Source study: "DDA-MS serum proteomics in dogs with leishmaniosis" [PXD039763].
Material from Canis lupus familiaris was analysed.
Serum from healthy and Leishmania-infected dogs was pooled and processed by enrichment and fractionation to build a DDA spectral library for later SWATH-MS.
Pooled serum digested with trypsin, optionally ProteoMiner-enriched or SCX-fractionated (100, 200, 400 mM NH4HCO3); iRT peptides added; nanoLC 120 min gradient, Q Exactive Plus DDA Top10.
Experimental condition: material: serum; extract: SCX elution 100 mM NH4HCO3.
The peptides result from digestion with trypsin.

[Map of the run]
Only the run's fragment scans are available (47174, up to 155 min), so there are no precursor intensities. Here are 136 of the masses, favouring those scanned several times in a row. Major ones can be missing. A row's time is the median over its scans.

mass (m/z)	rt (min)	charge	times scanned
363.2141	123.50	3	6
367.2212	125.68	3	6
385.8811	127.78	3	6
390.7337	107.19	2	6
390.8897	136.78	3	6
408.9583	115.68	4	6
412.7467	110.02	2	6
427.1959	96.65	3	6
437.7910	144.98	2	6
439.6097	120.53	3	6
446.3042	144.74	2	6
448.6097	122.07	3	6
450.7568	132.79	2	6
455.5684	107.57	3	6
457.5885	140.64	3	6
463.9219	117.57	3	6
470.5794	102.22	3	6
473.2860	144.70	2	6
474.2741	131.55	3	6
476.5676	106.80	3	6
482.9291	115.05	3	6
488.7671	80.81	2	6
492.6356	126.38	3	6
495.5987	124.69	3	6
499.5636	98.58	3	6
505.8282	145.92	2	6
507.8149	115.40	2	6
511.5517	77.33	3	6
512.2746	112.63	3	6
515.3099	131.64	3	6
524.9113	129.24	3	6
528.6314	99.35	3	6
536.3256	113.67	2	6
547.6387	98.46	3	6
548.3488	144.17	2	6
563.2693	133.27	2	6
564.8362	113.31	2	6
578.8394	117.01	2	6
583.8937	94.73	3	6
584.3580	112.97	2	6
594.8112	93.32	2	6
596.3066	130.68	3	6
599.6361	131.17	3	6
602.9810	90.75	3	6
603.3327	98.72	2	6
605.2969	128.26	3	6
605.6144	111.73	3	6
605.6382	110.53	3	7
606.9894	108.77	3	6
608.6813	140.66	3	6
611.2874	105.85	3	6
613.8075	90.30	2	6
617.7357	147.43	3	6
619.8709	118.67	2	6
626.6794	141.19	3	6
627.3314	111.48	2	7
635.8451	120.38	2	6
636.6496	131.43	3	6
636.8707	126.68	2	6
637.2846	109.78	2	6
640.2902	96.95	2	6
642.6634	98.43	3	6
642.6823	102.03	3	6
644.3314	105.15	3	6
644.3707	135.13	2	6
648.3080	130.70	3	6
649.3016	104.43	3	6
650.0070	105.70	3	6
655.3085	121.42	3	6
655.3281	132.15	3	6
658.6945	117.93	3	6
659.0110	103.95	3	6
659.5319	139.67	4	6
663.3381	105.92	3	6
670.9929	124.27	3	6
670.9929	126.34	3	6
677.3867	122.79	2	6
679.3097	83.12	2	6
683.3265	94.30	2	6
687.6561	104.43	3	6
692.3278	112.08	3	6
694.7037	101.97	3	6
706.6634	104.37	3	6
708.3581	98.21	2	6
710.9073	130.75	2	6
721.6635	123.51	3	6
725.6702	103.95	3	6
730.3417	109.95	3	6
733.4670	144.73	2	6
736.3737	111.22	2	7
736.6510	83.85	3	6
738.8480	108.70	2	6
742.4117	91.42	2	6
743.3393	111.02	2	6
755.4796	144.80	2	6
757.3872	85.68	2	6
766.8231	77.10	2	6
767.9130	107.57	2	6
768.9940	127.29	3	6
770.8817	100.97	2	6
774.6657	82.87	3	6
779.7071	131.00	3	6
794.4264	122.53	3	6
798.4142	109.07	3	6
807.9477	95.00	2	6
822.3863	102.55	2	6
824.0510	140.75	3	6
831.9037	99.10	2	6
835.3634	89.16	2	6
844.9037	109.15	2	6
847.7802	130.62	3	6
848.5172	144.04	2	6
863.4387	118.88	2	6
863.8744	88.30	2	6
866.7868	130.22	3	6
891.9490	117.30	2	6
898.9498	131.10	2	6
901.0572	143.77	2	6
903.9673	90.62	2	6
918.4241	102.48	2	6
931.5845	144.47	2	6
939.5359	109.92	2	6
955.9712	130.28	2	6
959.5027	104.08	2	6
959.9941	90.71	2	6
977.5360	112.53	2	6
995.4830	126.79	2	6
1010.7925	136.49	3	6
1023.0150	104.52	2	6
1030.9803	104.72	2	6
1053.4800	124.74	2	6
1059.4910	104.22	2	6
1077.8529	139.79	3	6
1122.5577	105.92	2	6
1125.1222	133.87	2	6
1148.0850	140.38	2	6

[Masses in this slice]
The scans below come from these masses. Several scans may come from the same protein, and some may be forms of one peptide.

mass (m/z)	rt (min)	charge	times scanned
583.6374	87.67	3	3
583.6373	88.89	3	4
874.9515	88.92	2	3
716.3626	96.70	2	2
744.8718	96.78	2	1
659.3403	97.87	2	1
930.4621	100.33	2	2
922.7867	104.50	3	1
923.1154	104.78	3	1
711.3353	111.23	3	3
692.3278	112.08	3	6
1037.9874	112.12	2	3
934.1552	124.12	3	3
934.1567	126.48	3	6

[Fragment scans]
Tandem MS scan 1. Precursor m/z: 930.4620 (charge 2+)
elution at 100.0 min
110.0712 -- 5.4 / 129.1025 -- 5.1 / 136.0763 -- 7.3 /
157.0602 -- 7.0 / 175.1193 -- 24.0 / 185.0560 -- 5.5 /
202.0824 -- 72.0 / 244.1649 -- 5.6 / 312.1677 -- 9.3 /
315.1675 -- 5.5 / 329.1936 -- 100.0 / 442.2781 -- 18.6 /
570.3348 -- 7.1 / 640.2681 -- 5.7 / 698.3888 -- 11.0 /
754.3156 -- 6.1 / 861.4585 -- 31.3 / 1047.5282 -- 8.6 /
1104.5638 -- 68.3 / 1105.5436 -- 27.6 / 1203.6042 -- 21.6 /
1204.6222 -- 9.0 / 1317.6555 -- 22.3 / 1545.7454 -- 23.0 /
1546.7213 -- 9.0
Proposed peptide: SNIGGNNVGWYQQLPGR, 0.99
Identified fragments: {"immonium Y": 136.0763, "y1": 175.1193, "b2-NH3": 185.0560, "b2": 202.0824, "y3-NH3": 312.1677, "b3": 315.1675, "y3": 329.1936, "y4": 442.2781, "y5": 570.3348, "b7-NH3": 640.2681, "y6": 698.3888, "y7": 861.4585, "y8": 1047.5282, "y9": 1104.5638, "y11": 1317.6555, "y14": 1545.7454}

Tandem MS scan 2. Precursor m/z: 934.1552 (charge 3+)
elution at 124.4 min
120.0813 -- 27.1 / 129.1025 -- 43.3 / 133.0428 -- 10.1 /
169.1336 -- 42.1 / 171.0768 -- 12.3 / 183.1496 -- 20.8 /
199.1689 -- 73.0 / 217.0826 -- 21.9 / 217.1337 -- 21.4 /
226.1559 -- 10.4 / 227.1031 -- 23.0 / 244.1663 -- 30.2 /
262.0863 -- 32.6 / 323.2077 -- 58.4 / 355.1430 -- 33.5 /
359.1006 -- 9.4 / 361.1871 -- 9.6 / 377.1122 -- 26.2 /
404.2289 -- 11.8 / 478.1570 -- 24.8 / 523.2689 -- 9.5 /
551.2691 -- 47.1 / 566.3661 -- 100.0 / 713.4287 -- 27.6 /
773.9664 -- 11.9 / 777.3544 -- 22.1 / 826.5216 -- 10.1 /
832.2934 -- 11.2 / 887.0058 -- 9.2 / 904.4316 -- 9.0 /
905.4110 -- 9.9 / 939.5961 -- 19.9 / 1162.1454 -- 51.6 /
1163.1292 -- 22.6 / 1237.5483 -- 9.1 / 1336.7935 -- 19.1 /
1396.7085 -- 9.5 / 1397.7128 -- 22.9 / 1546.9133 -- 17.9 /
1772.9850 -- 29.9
Proposed peptide: C(+57.02)TDTPPC(+57.02)PVPEPLGGPSVLIFPPKPK, 0.90
Identified fragments: {"immonium F": 120.0813, "y1-H2O": 129.1025, "a1": 133.0428, "int. TD": 217.0826, "y2-H2O": 226.1559, "int. PE": 227.1031, "y2": 244.1663, "b2": 262.0863, "int. PPK": 323.2077, "int. PPC(+57.02)": 355.1430, "b3-H2O": 359.1006, "b3": 377.1122, "b4": 478.1570, "y5": 566.3661, "y6": 713.4287, "y15++": 773.9664, "y7": 826.5216, "b7": 832.2934, "y17++": 887.0058, "y8": 939.5961, "y22++": 1162.1454, "y13": 1336.7935, "y15": 1546.9133}

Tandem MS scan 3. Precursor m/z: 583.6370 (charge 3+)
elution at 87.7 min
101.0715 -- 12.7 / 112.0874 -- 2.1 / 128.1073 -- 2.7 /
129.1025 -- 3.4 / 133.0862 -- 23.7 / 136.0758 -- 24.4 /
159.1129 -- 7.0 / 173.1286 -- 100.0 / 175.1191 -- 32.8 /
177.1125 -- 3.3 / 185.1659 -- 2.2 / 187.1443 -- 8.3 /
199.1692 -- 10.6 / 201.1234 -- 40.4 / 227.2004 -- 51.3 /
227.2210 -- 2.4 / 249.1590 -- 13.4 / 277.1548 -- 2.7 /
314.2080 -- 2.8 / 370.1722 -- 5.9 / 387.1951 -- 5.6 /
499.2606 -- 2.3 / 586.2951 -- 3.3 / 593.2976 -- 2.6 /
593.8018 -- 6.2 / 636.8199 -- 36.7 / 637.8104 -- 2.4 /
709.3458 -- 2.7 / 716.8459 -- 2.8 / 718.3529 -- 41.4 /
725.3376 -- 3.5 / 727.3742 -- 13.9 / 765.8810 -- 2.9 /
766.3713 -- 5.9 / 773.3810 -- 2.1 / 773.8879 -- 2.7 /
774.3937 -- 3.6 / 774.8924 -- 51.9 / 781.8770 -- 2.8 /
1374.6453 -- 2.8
Proposed peptide: TVIYSTNSRPSGVPDR, 0.90
Identified fragments: {"immonium R-NH3": 112.0874, "immonium Y": 136.0758, "a2": 173.1286, "y1": 175.1191, "b2": 201.1234, "int. IY-CO": 249.1590, "int. IY": 277.1548, "b3": 314.2080, "y3-NH3": 370.1722, "y3": 387.1951, "y11++": 593.2976, "y12++": 636.8199, "y13-H2O++": 709.3458, "y13++": 718.3529, "y7": 727.3742, "y14-H2O++": 765.8810, "y14++": 774.8924}

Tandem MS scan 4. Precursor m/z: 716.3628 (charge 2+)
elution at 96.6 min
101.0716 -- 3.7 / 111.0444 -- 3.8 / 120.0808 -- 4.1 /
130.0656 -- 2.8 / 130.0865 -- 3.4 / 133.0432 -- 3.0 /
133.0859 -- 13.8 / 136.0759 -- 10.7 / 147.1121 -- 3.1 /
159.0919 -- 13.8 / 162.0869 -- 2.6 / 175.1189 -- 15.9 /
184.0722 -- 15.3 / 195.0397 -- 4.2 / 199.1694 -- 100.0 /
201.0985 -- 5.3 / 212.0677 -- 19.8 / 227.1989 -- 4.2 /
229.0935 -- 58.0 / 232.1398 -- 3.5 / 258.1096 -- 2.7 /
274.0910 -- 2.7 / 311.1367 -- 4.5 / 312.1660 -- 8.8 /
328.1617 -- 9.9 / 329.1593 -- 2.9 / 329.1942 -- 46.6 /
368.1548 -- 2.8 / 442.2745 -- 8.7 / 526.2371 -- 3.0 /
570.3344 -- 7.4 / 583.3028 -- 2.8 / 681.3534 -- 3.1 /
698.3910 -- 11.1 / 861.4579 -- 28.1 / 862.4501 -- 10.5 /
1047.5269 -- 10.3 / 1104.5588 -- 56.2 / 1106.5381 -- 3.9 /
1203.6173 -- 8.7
Relative to scan 1, this peptide measures about 428.20 Da lighter. Shared peaks include that scan's y1, y3, y4, y5, y6, y7, y8 and y9.
Proposed peptide: NNVGWYQQLPGR, 0.99
Identified fragments: {"immonium Q": 101.0716, "immonium Y": 136.0759, "immonium W": 159.0919, "y1": 175.1189, "a2": 201.0985, "b2-NH3": 212.0677, "b2": 229.0935, "y2": 232.1398, "b3-NH3": 311.1367, "y3-NH3": 312.1660, "b3": 328.1617, "y3": 329.1942, "b4-NH3": 368.1548, "y4": 442.2745, "y5": 570.3344, "y6": 698.3910, "y7": 861.4579, "y8": 1047.5269, "y9": 1104.5588, "y10": 1203.6173}

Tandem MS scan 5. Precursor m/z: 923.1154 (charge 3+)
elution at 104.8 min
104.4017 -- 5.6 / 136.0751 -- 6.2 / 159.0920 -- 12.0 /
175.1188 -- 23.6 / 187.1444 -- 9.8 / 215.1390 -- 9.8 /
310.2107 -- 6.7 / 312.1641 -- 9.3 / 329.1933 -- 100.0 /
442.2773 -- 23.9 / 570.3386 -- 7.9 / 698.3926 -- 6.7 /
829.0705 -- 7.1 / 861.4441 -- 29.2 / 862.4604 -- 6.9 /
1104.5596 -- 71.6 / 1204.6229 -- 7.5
Proposed peptide: ITISC(+57.02)TGSSSNIGGNNVGWYQQLPGR as its M+1 isotope, 0.85
Identified fragments: {"immonium Y": 136.0751, "immonium W": 159.0920, "y1": 175.1188, "a2": 187.1444, "b2": 215.1390, "b3-H2O": 310.2107, "y3-NH3": 312.1641, "y3": 329.1933, "y4": 442.2773, "y5": 570.3386, "y6": 698.3926, "y9": 1104.5596}

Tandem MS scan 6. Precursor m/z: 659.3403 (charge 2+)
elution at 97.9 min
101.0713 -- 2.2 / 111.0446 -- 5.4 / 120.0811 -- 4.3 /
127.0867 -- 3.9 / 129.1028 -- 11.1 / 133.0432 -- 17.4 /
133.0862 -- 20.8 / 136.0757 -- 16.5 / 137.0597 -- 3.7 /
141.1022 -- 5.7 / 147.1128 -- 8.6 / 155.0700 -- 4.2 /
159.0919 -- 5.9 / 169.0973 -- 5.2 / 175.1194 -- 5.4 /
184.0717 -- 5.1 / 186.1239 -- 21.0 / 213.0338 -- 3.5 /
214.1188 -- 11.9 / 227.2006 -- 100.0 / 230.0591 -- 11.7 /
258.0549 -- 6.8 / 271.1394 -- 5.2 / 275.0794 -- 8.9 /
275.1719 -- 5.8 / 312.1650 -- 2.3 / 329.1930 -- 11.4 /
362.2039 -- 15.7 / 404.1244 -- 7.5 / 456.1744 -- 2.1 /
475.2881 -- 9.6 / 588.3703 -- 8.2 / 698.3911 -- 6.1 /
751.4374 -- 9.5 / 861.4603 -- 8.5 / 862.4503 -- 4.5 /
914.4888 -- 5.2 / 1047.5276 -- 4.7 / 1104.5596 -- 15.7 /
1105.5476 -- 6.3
Against scan 4, this peptide measures about 114.05 Da lighter. Shared peaks include scan 4's y1, y3, y6, y7, y8 and y9. Shifted by that mass: scan 4's b3 to 214.1188 (b2 here).
Proposed peptide: NVGWYQQLPGR, 0.99
Identified fragments: {"immonium Q": 101.0713, "immonium Y": 136.0757, "immonium W": 159.0919, "y1": 175.1194, "a2": 186.1239, "b2": 214.1188, "b3": 271.1394, "y3-NH3": 312.1650, "y3": 329.1930, "y6": 698.3911, "y7": 861.4603, "y8": 1047.5276, "y9": 1104.5596}

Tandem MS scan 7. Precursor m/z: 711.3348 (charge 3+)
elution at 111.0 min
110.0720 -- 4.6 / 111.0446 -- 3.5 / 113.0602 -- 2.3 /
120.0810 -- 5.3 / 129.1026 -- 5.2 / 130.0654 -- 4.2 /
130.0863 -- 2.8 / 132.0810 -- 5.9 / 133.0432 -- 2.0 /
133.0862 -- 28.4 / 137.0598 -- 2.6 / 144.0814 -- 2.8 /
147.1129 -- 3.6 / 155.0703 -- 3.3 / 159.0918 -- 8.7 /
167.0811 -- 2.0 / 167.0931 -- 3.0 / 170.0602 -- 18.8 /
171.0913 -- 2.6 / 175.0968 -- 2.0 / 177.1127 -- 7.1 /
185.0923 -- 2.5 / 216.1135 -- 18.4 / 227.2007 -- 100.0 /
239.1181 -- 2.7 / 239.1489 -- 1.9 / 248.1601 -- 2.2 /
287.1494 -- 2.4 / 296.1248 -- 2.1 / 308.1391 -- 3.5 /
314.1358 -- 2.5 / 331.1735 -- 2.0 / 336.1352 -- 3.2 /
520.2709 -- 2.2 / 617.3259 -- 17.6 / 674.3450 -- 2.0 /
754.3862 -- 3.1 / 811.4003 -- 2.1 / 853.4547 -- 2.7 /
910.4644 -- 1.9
Proposed peptide: WPSETFTC(+57.02)NVVH(+57.02)PASNTK, 0.15; (+57.02)-WPSETFTC(+57.02)NVVHPASNTK, 0.10; WPSE(+57.02)TFTC(+57.02)NVVHPASNTK, 0.05
Identified fragments for the leading candidate: {"immonium H": 110.0720, "immonium F": 120.0810, "y1-H2O": 129.1026, "y1-NH3": 130.0863, "immonium C(cam)": 133.0432, "y1": 147.1129, "immonium W": 159.0918, "y4-H2O++": 216.1135, "y2": 248.1601, "int. PSE-H2O": 296.1248, "int. PSE": 314.1358, "y5": 520.2709, "y6": 617.3259, "y7": 811.4003, "y8": 910.4644}

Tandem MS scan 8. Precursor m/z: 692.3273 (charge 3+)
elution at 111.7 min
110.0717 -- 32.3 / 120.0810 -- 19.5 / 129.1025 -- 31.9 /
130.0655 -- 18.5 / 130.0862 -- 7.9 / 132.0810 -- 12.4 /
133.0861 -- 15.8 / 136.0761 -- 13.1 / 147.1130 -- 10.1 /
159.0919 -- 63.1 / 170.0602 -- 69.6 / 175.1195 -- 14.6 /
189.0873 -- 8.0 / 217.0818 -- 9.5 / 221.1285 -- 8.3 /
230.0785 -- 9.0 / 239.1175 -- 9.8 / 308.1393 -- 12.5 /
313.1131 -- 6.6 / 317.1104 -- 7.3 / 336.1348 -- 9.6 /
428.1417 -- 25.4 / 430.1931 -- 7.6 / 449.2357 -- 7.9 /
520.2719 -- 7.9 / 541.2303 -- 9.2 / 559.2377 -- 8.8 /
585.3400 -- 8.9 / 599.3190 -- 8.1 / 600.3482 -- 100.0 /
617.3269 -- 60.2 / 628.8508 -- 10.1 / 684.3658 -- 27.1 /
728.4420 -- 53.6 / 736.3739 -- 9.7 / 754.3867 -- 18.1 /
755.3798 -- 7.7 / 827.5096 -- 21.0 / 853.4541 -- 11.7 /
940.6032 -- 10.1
Proposed peptide: WPSETFTC(+57.02)NVVHPASNTK, 0.90
Identified fragments: {"immonium H": 110.0717, "immonium F": 120.0810, "y1-H2O": 129.1025, "y1-NH3": 130.0862, "y1": 147.1130, "immonium W": 159.0919, "y4": 449.2357, "y5": 520.2719, "y6-H2O": 599.3190, "y6": 617.3269, "y7-H2O": 736.3739, "y7": 754.3867, "y8": 853.4541}

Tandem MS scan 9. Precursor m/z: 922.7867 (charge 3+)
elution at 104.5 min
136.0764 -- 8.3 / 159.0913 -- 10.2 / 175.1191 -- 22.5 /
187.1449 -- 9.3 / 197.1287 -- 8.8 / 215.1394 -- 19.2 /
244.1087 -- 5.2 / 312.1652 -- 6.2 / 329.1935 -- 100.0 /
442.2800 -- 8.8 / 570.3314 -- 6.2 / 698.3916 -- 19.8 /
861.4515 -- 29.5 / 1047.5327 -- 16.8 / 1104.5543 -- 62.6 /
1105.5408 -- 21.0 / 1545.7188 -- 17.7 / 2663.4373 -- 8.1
Against scan 1, the neutral mass is about 906.43 Da heavier. The peaks in common include that scan's y1, y3, y4, y5, y6, y7, y8 and y9.
Proposed peptide: ITISC(+57.02)TGSSSNIGGNNVGWYQQLPGR, 0.90
Identified fragments: {"immonium Y": 136.0764, "immonium W": 159.0913, "y1": 175.1191, "a2": 187.1449, "b2-H2O": 197.1287, "b2": 215.1394, "int. GW": 244.1087, "y3-NH3": 312.1652, "y3": 329.1935, "y4": 442.2800, "y5": 570.3314, "y6": 698.3916, "y7": 861.4515, "y8": 1047.5327, "y9": 1104.5543, "b16-H2O": 1545.7188}

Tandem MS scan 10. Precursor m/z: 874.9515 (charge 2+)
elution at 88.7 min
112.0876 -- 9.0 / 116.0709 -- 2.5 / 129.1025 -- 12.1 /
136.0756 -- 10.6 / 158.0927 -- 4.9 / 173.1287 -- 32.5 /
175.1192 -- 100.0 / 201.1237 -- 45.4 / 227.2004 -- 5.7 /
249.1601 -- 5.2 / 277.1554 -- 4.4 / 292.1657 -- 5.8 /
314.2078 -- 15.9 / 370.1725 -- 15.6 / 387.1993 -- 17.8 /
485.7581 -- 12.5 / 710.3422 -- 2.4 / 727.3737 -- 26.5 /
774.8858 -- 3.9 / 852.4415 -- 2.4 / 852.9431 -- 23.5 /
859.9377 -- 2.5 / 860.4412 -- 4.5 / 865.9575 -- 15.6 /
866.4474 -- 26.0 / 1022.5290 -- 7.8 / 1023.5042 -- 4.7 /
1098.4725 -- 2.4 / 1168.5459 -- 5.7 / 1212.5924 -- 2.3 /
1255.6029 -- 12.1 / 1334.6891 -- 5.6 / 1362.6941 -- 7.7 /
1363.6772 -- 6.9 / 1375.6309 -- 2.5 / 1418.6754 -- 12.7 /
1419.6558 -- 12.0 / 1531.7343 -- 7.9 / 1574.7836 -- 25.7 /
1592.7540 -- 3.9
Same neutral mass as scan 3, at another charge. Shared peaks include scan 3's b2, b3, y1, y3, y7 and y14++.
Proposed peptide: TVIYSTNSRPSGVPDR, 0.90
Identified fragments: {"immonium R-NH3": 112.0876, "immonium Y": 136.0756, "y1-NH3": 158.0927, "a2": 173.1287, "y1": 175.1192, "b2": 201.1237, "int. IY-CO": 249.1601, "int. IY": 277.1554, "b3": 314.2078, "y3-NH3": 370.1725, "y3": 387.1993, "y9++": 485.7581, "y7-NH3": 710.3422, "y7": 727.3737, "y14++": 774.8858, "b9": 1022.5290, "y12-NH3": 1255.6029, "b13": 1362.6941, "y13-NH3": 1418.6754, "b15": 1574.7836}

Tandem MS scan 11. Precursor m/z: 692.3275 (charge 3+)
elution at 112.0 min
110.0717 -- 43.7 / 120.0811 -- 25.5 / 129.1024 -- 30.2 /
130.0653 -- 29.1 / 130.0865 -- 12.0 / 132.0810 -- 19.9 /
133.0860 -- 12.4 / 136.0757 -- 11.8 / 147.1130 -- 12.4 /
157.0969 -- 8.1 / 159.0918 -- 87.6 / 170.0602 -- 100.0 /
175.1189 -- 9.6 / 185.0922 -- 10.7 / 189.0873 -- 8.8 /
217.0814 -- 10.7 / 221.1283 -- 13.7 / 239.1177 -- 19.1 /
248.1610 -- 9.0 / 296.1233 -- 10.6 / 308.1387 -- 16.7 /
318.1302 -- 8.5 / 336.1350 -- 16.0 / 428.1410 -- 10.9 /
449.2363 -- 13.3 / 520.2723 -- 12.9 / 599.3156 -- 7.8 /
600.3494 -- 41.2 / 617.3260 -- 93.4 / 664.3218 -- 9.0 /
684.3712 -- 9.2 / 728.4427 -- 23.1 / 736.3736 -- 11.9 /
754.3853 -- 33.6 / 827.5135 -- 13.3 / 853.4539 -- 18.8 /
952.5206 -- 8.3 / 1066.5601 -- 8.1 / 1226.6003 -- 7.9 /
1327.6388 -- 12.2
The same precursor as scan 8 and at about the same time. Shared peaks include that scan's y1, y4, y5, y6, y7 and y8.
Proposed peptide: WPSETFTC(+57.02)NVVHPASNTK, 0.99
Identified fragments: {"immonium H": 110.0717, "immonium F": 120.0811, "y1-H2O": 129.1024, "y1-NH3": 130.0865, "y1": 147.1130, "int. PS-CO": 157.0969, "immonium W": 159.0918, "int. PS": 185.0922, "int. SE-CO": 189.0873, "int. SE": 217.0814, "y2": 248.1610, "int. SET": 318.1302, "y4": 449.2363, "y5": 520.2723, "y6-H2O": 599.3156, "y6": 617.3260, "y12++": 664.3218, "y7-H2O": 736.3736, "y7": 754.3853, "y8": 853.4539, "y9": 952.5206, "y10": 1066.5601, "y11": 1226.6003, "y12": 1327.6388}

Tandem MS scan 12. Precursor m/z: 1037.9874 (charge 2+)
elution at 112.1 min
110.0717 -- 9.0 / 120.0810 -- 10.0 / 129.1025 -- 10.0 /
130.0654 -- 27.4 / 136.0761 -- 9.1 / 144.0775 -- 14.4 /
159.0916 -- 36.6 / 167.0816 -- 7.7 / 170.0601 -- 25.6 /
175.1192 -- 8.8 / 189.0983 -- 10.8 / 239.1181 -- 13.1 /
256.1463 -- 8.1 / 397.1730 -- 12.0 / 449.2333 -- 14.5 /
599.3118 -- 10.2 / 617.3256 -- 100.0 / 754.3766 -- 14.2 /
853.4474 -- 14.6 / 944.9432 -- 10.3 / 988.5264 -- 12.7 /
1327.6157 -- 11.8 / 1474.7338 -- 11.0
Same neutral mass as scan 8, at another charge and at about the same time. Recurring here: that scan's y4, y6, y7 and y8.
Proposed peptide: WPSETFTC(+57.02)NVVHPASNTK, 0.90
Identified fragments: {"immonium H": 110.0717, "immonium F": 120.0810, "y1-H2O": 129.1025, "immonium W": 159.0916, "a2": 256.1463, "y4": 449.2333, "y6-H2O": 599.3118, "y6": 617.3256, "y7": 754.3766, "y8": 853.4474, "y17++": 944.9432, "y13": 1474.7338}

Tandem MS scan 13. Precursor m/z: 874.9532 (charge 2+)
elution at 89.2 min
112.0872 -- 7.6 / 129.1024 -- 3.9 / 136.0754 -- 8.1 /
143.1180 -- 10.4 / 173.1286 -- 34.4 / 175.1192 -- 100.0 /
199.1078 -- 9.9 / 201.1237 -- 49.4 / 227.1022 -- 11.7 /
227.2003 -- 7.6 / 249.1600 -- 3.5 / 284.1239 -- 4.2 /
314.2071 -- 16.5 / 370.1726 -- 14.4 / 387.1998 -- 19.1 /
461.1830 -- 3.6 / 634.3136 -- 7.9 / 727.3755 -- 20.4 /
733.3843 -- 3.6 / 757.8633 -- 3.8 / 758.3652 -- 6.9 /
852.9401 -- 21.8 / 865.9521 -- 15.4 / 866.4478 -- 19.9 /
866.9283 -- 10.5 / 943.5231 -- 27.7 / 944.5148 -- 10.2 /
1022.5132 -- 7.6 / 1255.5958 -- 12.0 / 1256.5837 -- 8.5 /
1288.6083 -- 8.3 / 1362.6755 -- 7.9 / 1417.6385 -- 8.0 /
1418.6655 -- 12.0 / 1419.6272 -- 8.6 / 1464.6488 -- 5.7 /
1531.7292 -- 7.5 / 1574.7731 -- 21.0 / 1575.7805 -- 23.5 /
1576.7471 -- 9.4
Same neutral mass as scan 3, in a different charge state, but 2 min later. The peaks in common include scan 3's b2, b3, y1, y3 and y7.
Proposed peptide: TVIYSTNSRPSGVPDR, 0.90
Identified fragments: {"immonium R-NH3": 112.0872, "immonium Y": 136.0754, "a2": 173.1286, "y1": 175.1192, "b2": 201.1237, "b3": 314.2071, "y3-NH3": 370.1726, "y3": 387.1998, "y7": 727.3755, "precursor-H2O++": 865.9521, "precursor-NH3++": 866.4478, "b9": 1022.5132, "y12-NH3": 1255.5958, "b13": 1362.6755, "y13-NH3": 1418.6655, "y14-NH3": 1531.7292, "b15": 1574.7731, "b15 13C": 1575.7805}

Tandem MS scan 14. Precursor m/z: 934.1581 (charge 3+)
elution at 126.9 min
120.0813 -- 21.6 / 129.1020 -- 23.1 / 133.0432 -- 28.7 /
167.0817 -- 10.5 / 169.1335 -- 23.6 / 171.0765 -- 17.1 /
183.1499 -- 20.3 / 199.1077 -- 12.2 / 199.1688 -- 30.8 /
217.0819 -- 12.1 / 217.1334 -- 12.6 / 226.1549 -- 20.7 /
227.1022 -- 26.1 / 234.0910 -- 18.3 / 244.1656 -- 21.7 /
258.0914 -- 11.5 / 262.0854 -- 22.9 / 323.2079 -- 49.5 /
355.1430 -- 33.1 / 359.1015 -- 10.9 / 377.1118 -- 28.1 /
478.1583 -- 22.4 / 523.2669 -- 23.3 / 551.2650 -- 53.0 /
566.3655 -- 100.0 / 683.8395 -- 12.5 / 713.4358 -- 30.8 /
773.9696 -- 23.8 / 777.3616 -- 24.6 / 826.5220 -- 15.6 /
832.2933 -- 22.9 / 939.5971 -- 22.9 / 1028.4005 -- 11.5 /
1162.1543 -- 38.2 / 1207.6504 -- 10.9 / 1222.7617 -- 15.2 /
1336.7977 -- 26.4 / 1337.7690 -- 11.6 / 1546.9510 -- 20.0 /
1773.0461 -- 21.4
The same precursor as scan 2, but 2 min later. Recurring here: scan 2's y2, y5, y6, y7, y8, y13, y15++ and y22++.
Proposed peptide: C(+57.02)TDTPPC(+57.02)PVPEPLGGPSVLIFPPKPK, 0.99
Identified fragments: {"immonium F": 120.0813, "y1-H2O": 129.1020, "a1": 133.0432, "int. TP": 199.1077, "int. TD": 217.0819, "y2-H2O": 226.1549, "int. PE": 227.1022, "a2": 234.0910, "y2": 244.1656, "int. PC(+57.02)": 258.0914, "b2": 262.0854, "int. PPK": 323.2079, "int. PPC(+57.02)": 355.1430, "b3-H2O": 359.1015, "b3": 377.1118, "b4": 478.1583, "int. PPC(+57.02)PV": 551.2650, "y5": 566.3655, "y6": 713.4358, "y15++": 773.9696, "y7": 826.5220, "b7": 832.2933, "y8": 939.5971, "b9": 1028.4005, "y22++": 1162.1543, "y11": 1222.7617, "y13": 1336.7977, "y15": 1546.9510, "y17": 1773.0461}

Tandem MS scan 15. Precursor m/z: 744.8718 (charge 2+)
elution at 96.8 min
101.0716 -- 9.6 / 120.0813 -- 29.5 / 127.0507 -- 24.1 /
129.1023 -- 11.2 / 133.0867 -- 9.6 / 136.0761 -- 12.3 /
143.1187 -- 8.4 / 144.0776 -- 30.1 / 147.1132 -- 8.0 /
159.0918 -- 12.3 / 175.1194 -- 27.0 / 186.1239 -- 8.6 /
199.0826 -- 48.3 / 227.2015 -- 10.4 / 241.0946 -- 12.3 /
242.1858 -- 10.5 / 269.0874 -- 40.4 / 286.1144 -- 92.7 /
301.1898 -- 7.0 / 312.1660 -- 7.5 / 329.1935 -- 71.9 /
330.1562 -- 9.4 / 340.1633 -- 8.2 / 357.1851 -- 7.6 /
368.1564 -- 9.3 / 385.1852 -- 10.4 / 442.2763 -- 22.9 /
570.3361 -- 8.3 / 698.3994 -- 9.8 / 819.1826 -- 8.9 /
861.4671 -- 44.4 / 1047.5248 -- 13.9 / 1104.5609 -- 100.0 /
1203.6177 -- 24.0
Against scan 4, the neutral mass is about 57.02 Da heavier. The peaks in common include that scan's y3, y4, y5, y6, y7, y8, y9 and y10. Moved by the same mass: that scan's b2 to 286.1144 (b3 here), b3 to 385.1852 (b4 here).
Proposed peptide: GNNVGWYQQLPGR, 0.99
Identified fragments: {"immonium Q": 101.0716, "immonium Y": 136.0761, "a2": 144.0776, "immonium W": 159.0918, "y1": 175.1194, "b3-NH3": 269.0874, "b3": 286.1144, "y3-NH3": 312.1660, "y3": 329.1935, "b4-NH3": 368.1564, "b4": 385.1852, "y4": 442.2763, "y5": 570.3361, "y6": 698.3994, "y7": 861.4671, "y8": 1047.5248, "y9": 1104.5609, "y10": 1203.6177}

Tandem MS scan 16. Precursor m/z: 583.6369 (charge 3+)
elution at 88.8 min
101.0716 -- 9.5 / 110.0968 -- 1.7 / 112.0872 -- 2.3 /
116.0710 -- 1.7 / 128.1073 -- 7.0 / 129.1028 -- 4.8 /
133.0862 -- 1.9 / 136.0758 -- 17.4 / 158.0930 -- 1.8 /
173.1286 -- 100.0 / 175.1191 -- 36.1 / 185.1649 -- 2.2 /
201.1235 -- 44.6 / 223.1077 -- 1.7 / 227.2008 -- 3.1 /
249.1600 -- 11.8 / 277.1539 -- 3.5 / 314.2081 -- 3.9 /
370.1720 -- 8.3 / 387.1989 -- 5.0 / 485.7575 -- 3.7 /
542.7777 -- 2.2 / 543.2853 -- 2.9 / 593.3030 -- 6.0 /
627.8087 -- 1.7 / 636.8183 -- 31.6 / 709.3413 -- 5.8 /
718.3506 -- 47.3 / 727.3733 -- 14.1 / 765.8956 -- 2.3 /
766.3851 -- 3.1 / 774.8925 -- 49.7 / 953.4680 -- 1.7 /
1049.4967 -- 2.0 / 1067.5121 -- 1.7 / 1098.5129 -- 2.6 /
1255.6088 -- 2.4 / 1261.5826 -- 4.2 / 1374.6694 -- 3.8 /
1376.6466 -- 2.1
The same precursor as scan 3. Shared peaks include that scan's b3, y1, y3, y7, y11++, y12++, y13++ and y14++.
Proposed peptide: TVIYSTNSRPSGVPDR, 0.99
Identified fragments: {"immonium R-NH3": 112.0872, "immonium Y": 136.0758, "y1-NH3": 158.0930, "a2": 173.1286, "y1": 175.1191, "b2": 201.1235, "int. IY-CO": 249.1600, "int. IY": 277.1539, "b3": 314.2081, "y3-NH3": 370.1720, "y3": 387.1989, "y9++": 485.7575, "y10++": 542.7777, "y5": 543.2853, "y11++": 593.3030, "y12-H2O++": 627.8087, "y12++": 636.8183, "y13-H2O++": 709.3413, "y13++": 718.3506, "y7": 727.3733, "y14-NH3++": 766.3851, "y14++": 774.8925, "y12-NH3": 1255.6088}

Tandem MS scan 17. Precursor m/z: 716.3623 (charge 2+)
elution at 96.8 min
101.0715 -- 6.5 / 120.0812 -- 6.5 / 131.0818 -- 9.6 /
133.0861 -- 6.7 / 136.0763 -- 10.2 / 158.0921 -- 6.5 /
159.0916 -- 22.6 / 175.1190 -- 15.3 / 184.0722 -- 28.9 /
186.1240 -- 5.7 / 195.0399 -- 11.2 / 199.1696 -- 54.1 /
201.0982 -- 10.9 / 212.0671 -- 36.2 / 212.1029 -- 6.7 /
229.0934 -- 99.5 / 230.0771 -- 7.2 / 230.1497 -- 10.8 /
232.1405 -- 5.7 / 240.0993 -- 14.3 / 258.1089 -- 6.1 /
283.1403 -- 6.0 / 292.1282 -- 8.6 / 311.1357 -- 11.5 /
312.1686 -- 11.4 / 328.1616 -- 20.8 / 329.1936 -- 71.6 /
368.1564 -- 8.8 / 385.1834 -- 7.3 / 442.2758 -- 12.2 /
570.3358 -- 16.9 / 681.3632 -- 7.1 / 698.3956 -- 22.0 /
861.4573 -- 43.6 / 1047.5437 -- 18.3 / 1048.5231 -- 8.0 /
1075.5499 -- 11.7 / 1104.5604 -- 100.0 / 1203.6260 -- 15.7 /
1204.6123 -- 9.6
The same precursor as scan 4 and at about the same time. The peaks in common include scan 4's y3, y4, y5, y6, y7, y8, y9 and y10.
Proposed peptide: NNVGWYQQLPGR, 0.99
Identified fragments: {"immonium Q": 101.0715, "immonium Y": 136.0763, "y1-NH3": 158.0921, "immonium W": 159.0916, "y1": 175.1190, "a2": 201.0982, "b2-NH3": 212.0671, "b2": 229.0934, "y2": 232.1405, "int. YQ": 292.1282, "b3-NH3": 311.1357, "y3-NH3": 312.1686, "b3": 328.1616, "y3": 329.1936, "b4-NH3": 368.1564, "b4": 385.1834, "y4": 442.2758, "y5": 570.3358, "y6-NH3": 681.3632, "y6": 698.3956, "y7": 861.4573, "y8": 1047.5437, "y9": 1104.5604, "y10": 1203.6260}

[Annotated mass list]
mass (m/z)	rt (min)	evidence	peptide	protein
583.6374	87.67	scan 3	TVIYSTNSRPSGVPDR	Ig-like domain-containing protein (A0A8P0TBZ8)
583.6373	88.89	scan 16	TVIYSTNSRPSGVPDR	Ig-like domain-containing protein (A0A8P0TBZ8)
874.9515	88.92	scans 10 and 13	TVIYSTNSRPSGVPDR	Ig-like domain-containing protein (A0A8P0TBZ8)
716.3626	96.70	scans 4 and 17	NNVGWYQQLPGR	Ig-like domain-containing protein (A0A8P0TBZ8)
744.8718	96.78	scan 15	GNNVGWYQQLPGR	Ig-like domain-containing protein (A0A8P0TBZ8)
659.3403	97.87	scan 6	NVGWYQQLPGR	Ig-like domain-containing protein (A0A8P0TBZ8)
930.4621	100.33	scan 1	SNIGGNNVGWYQQLPGR	Ig-like domain-containing protein (A0A8P0TBZ8)
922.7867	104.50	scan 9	ITISC(+57.02)TGSSSNIGGNNVGWYQQLPGR	Ig-like domain-containing protein (A0A8P0TBZ8)
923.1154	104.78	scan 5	ITISC(+57.02)TGSSSNIGGNNVGWYQQLPGR as its M+1 isotope	Ig-like domain-containing protein (A0A8P0TBZ8)
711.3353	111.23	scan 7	WPSETFTC(+57.02)NVVH(+57.02)PASNTK (only a guess)	Ig-like domain-containing protein (A0A8I3RZS1), if the peptide is right
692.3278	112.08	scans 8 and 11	WPSETFTC(+57.02)NVVHPASNTK	Ig-like domain-containing protein (A0A8I3RZS1)
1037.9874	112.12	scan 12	WPSETFTC(+57.02)NVVHPASNTK	Ig-like domain-containing protein (A0A8I3RZS1)
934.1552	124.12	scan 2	C(+57.02)TDTPPC(+57.02)PVPEPLGGPSVLIFPPKPK	Ig-like domain-containing protein (A0A8I3RZS1)
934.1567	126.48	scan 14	C(+57.02)TDTPPC(+57.02)PVPEPLGGPSVLIFPPKPK	Ig-like domain-containing protein (A0A8I3RZS1)

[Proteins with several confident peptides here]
- Scans 1, 3, 4, 5, 6, 9, 10, 13, 15, 16 and 17: 6 peptides of Ig-like domain-containing protein (A0A8P0TBZ8). These scans cover residues 37-62 and 66-81 of its 134 residues.
- Scans 2, 8, 11, 12 and 14: 2 peptides of Ig-like domain-containing protein (A0A8I3RZS1). These scans cover residues 213-230 and 241-266 of its 468 residues. Scan 7 may belong here too.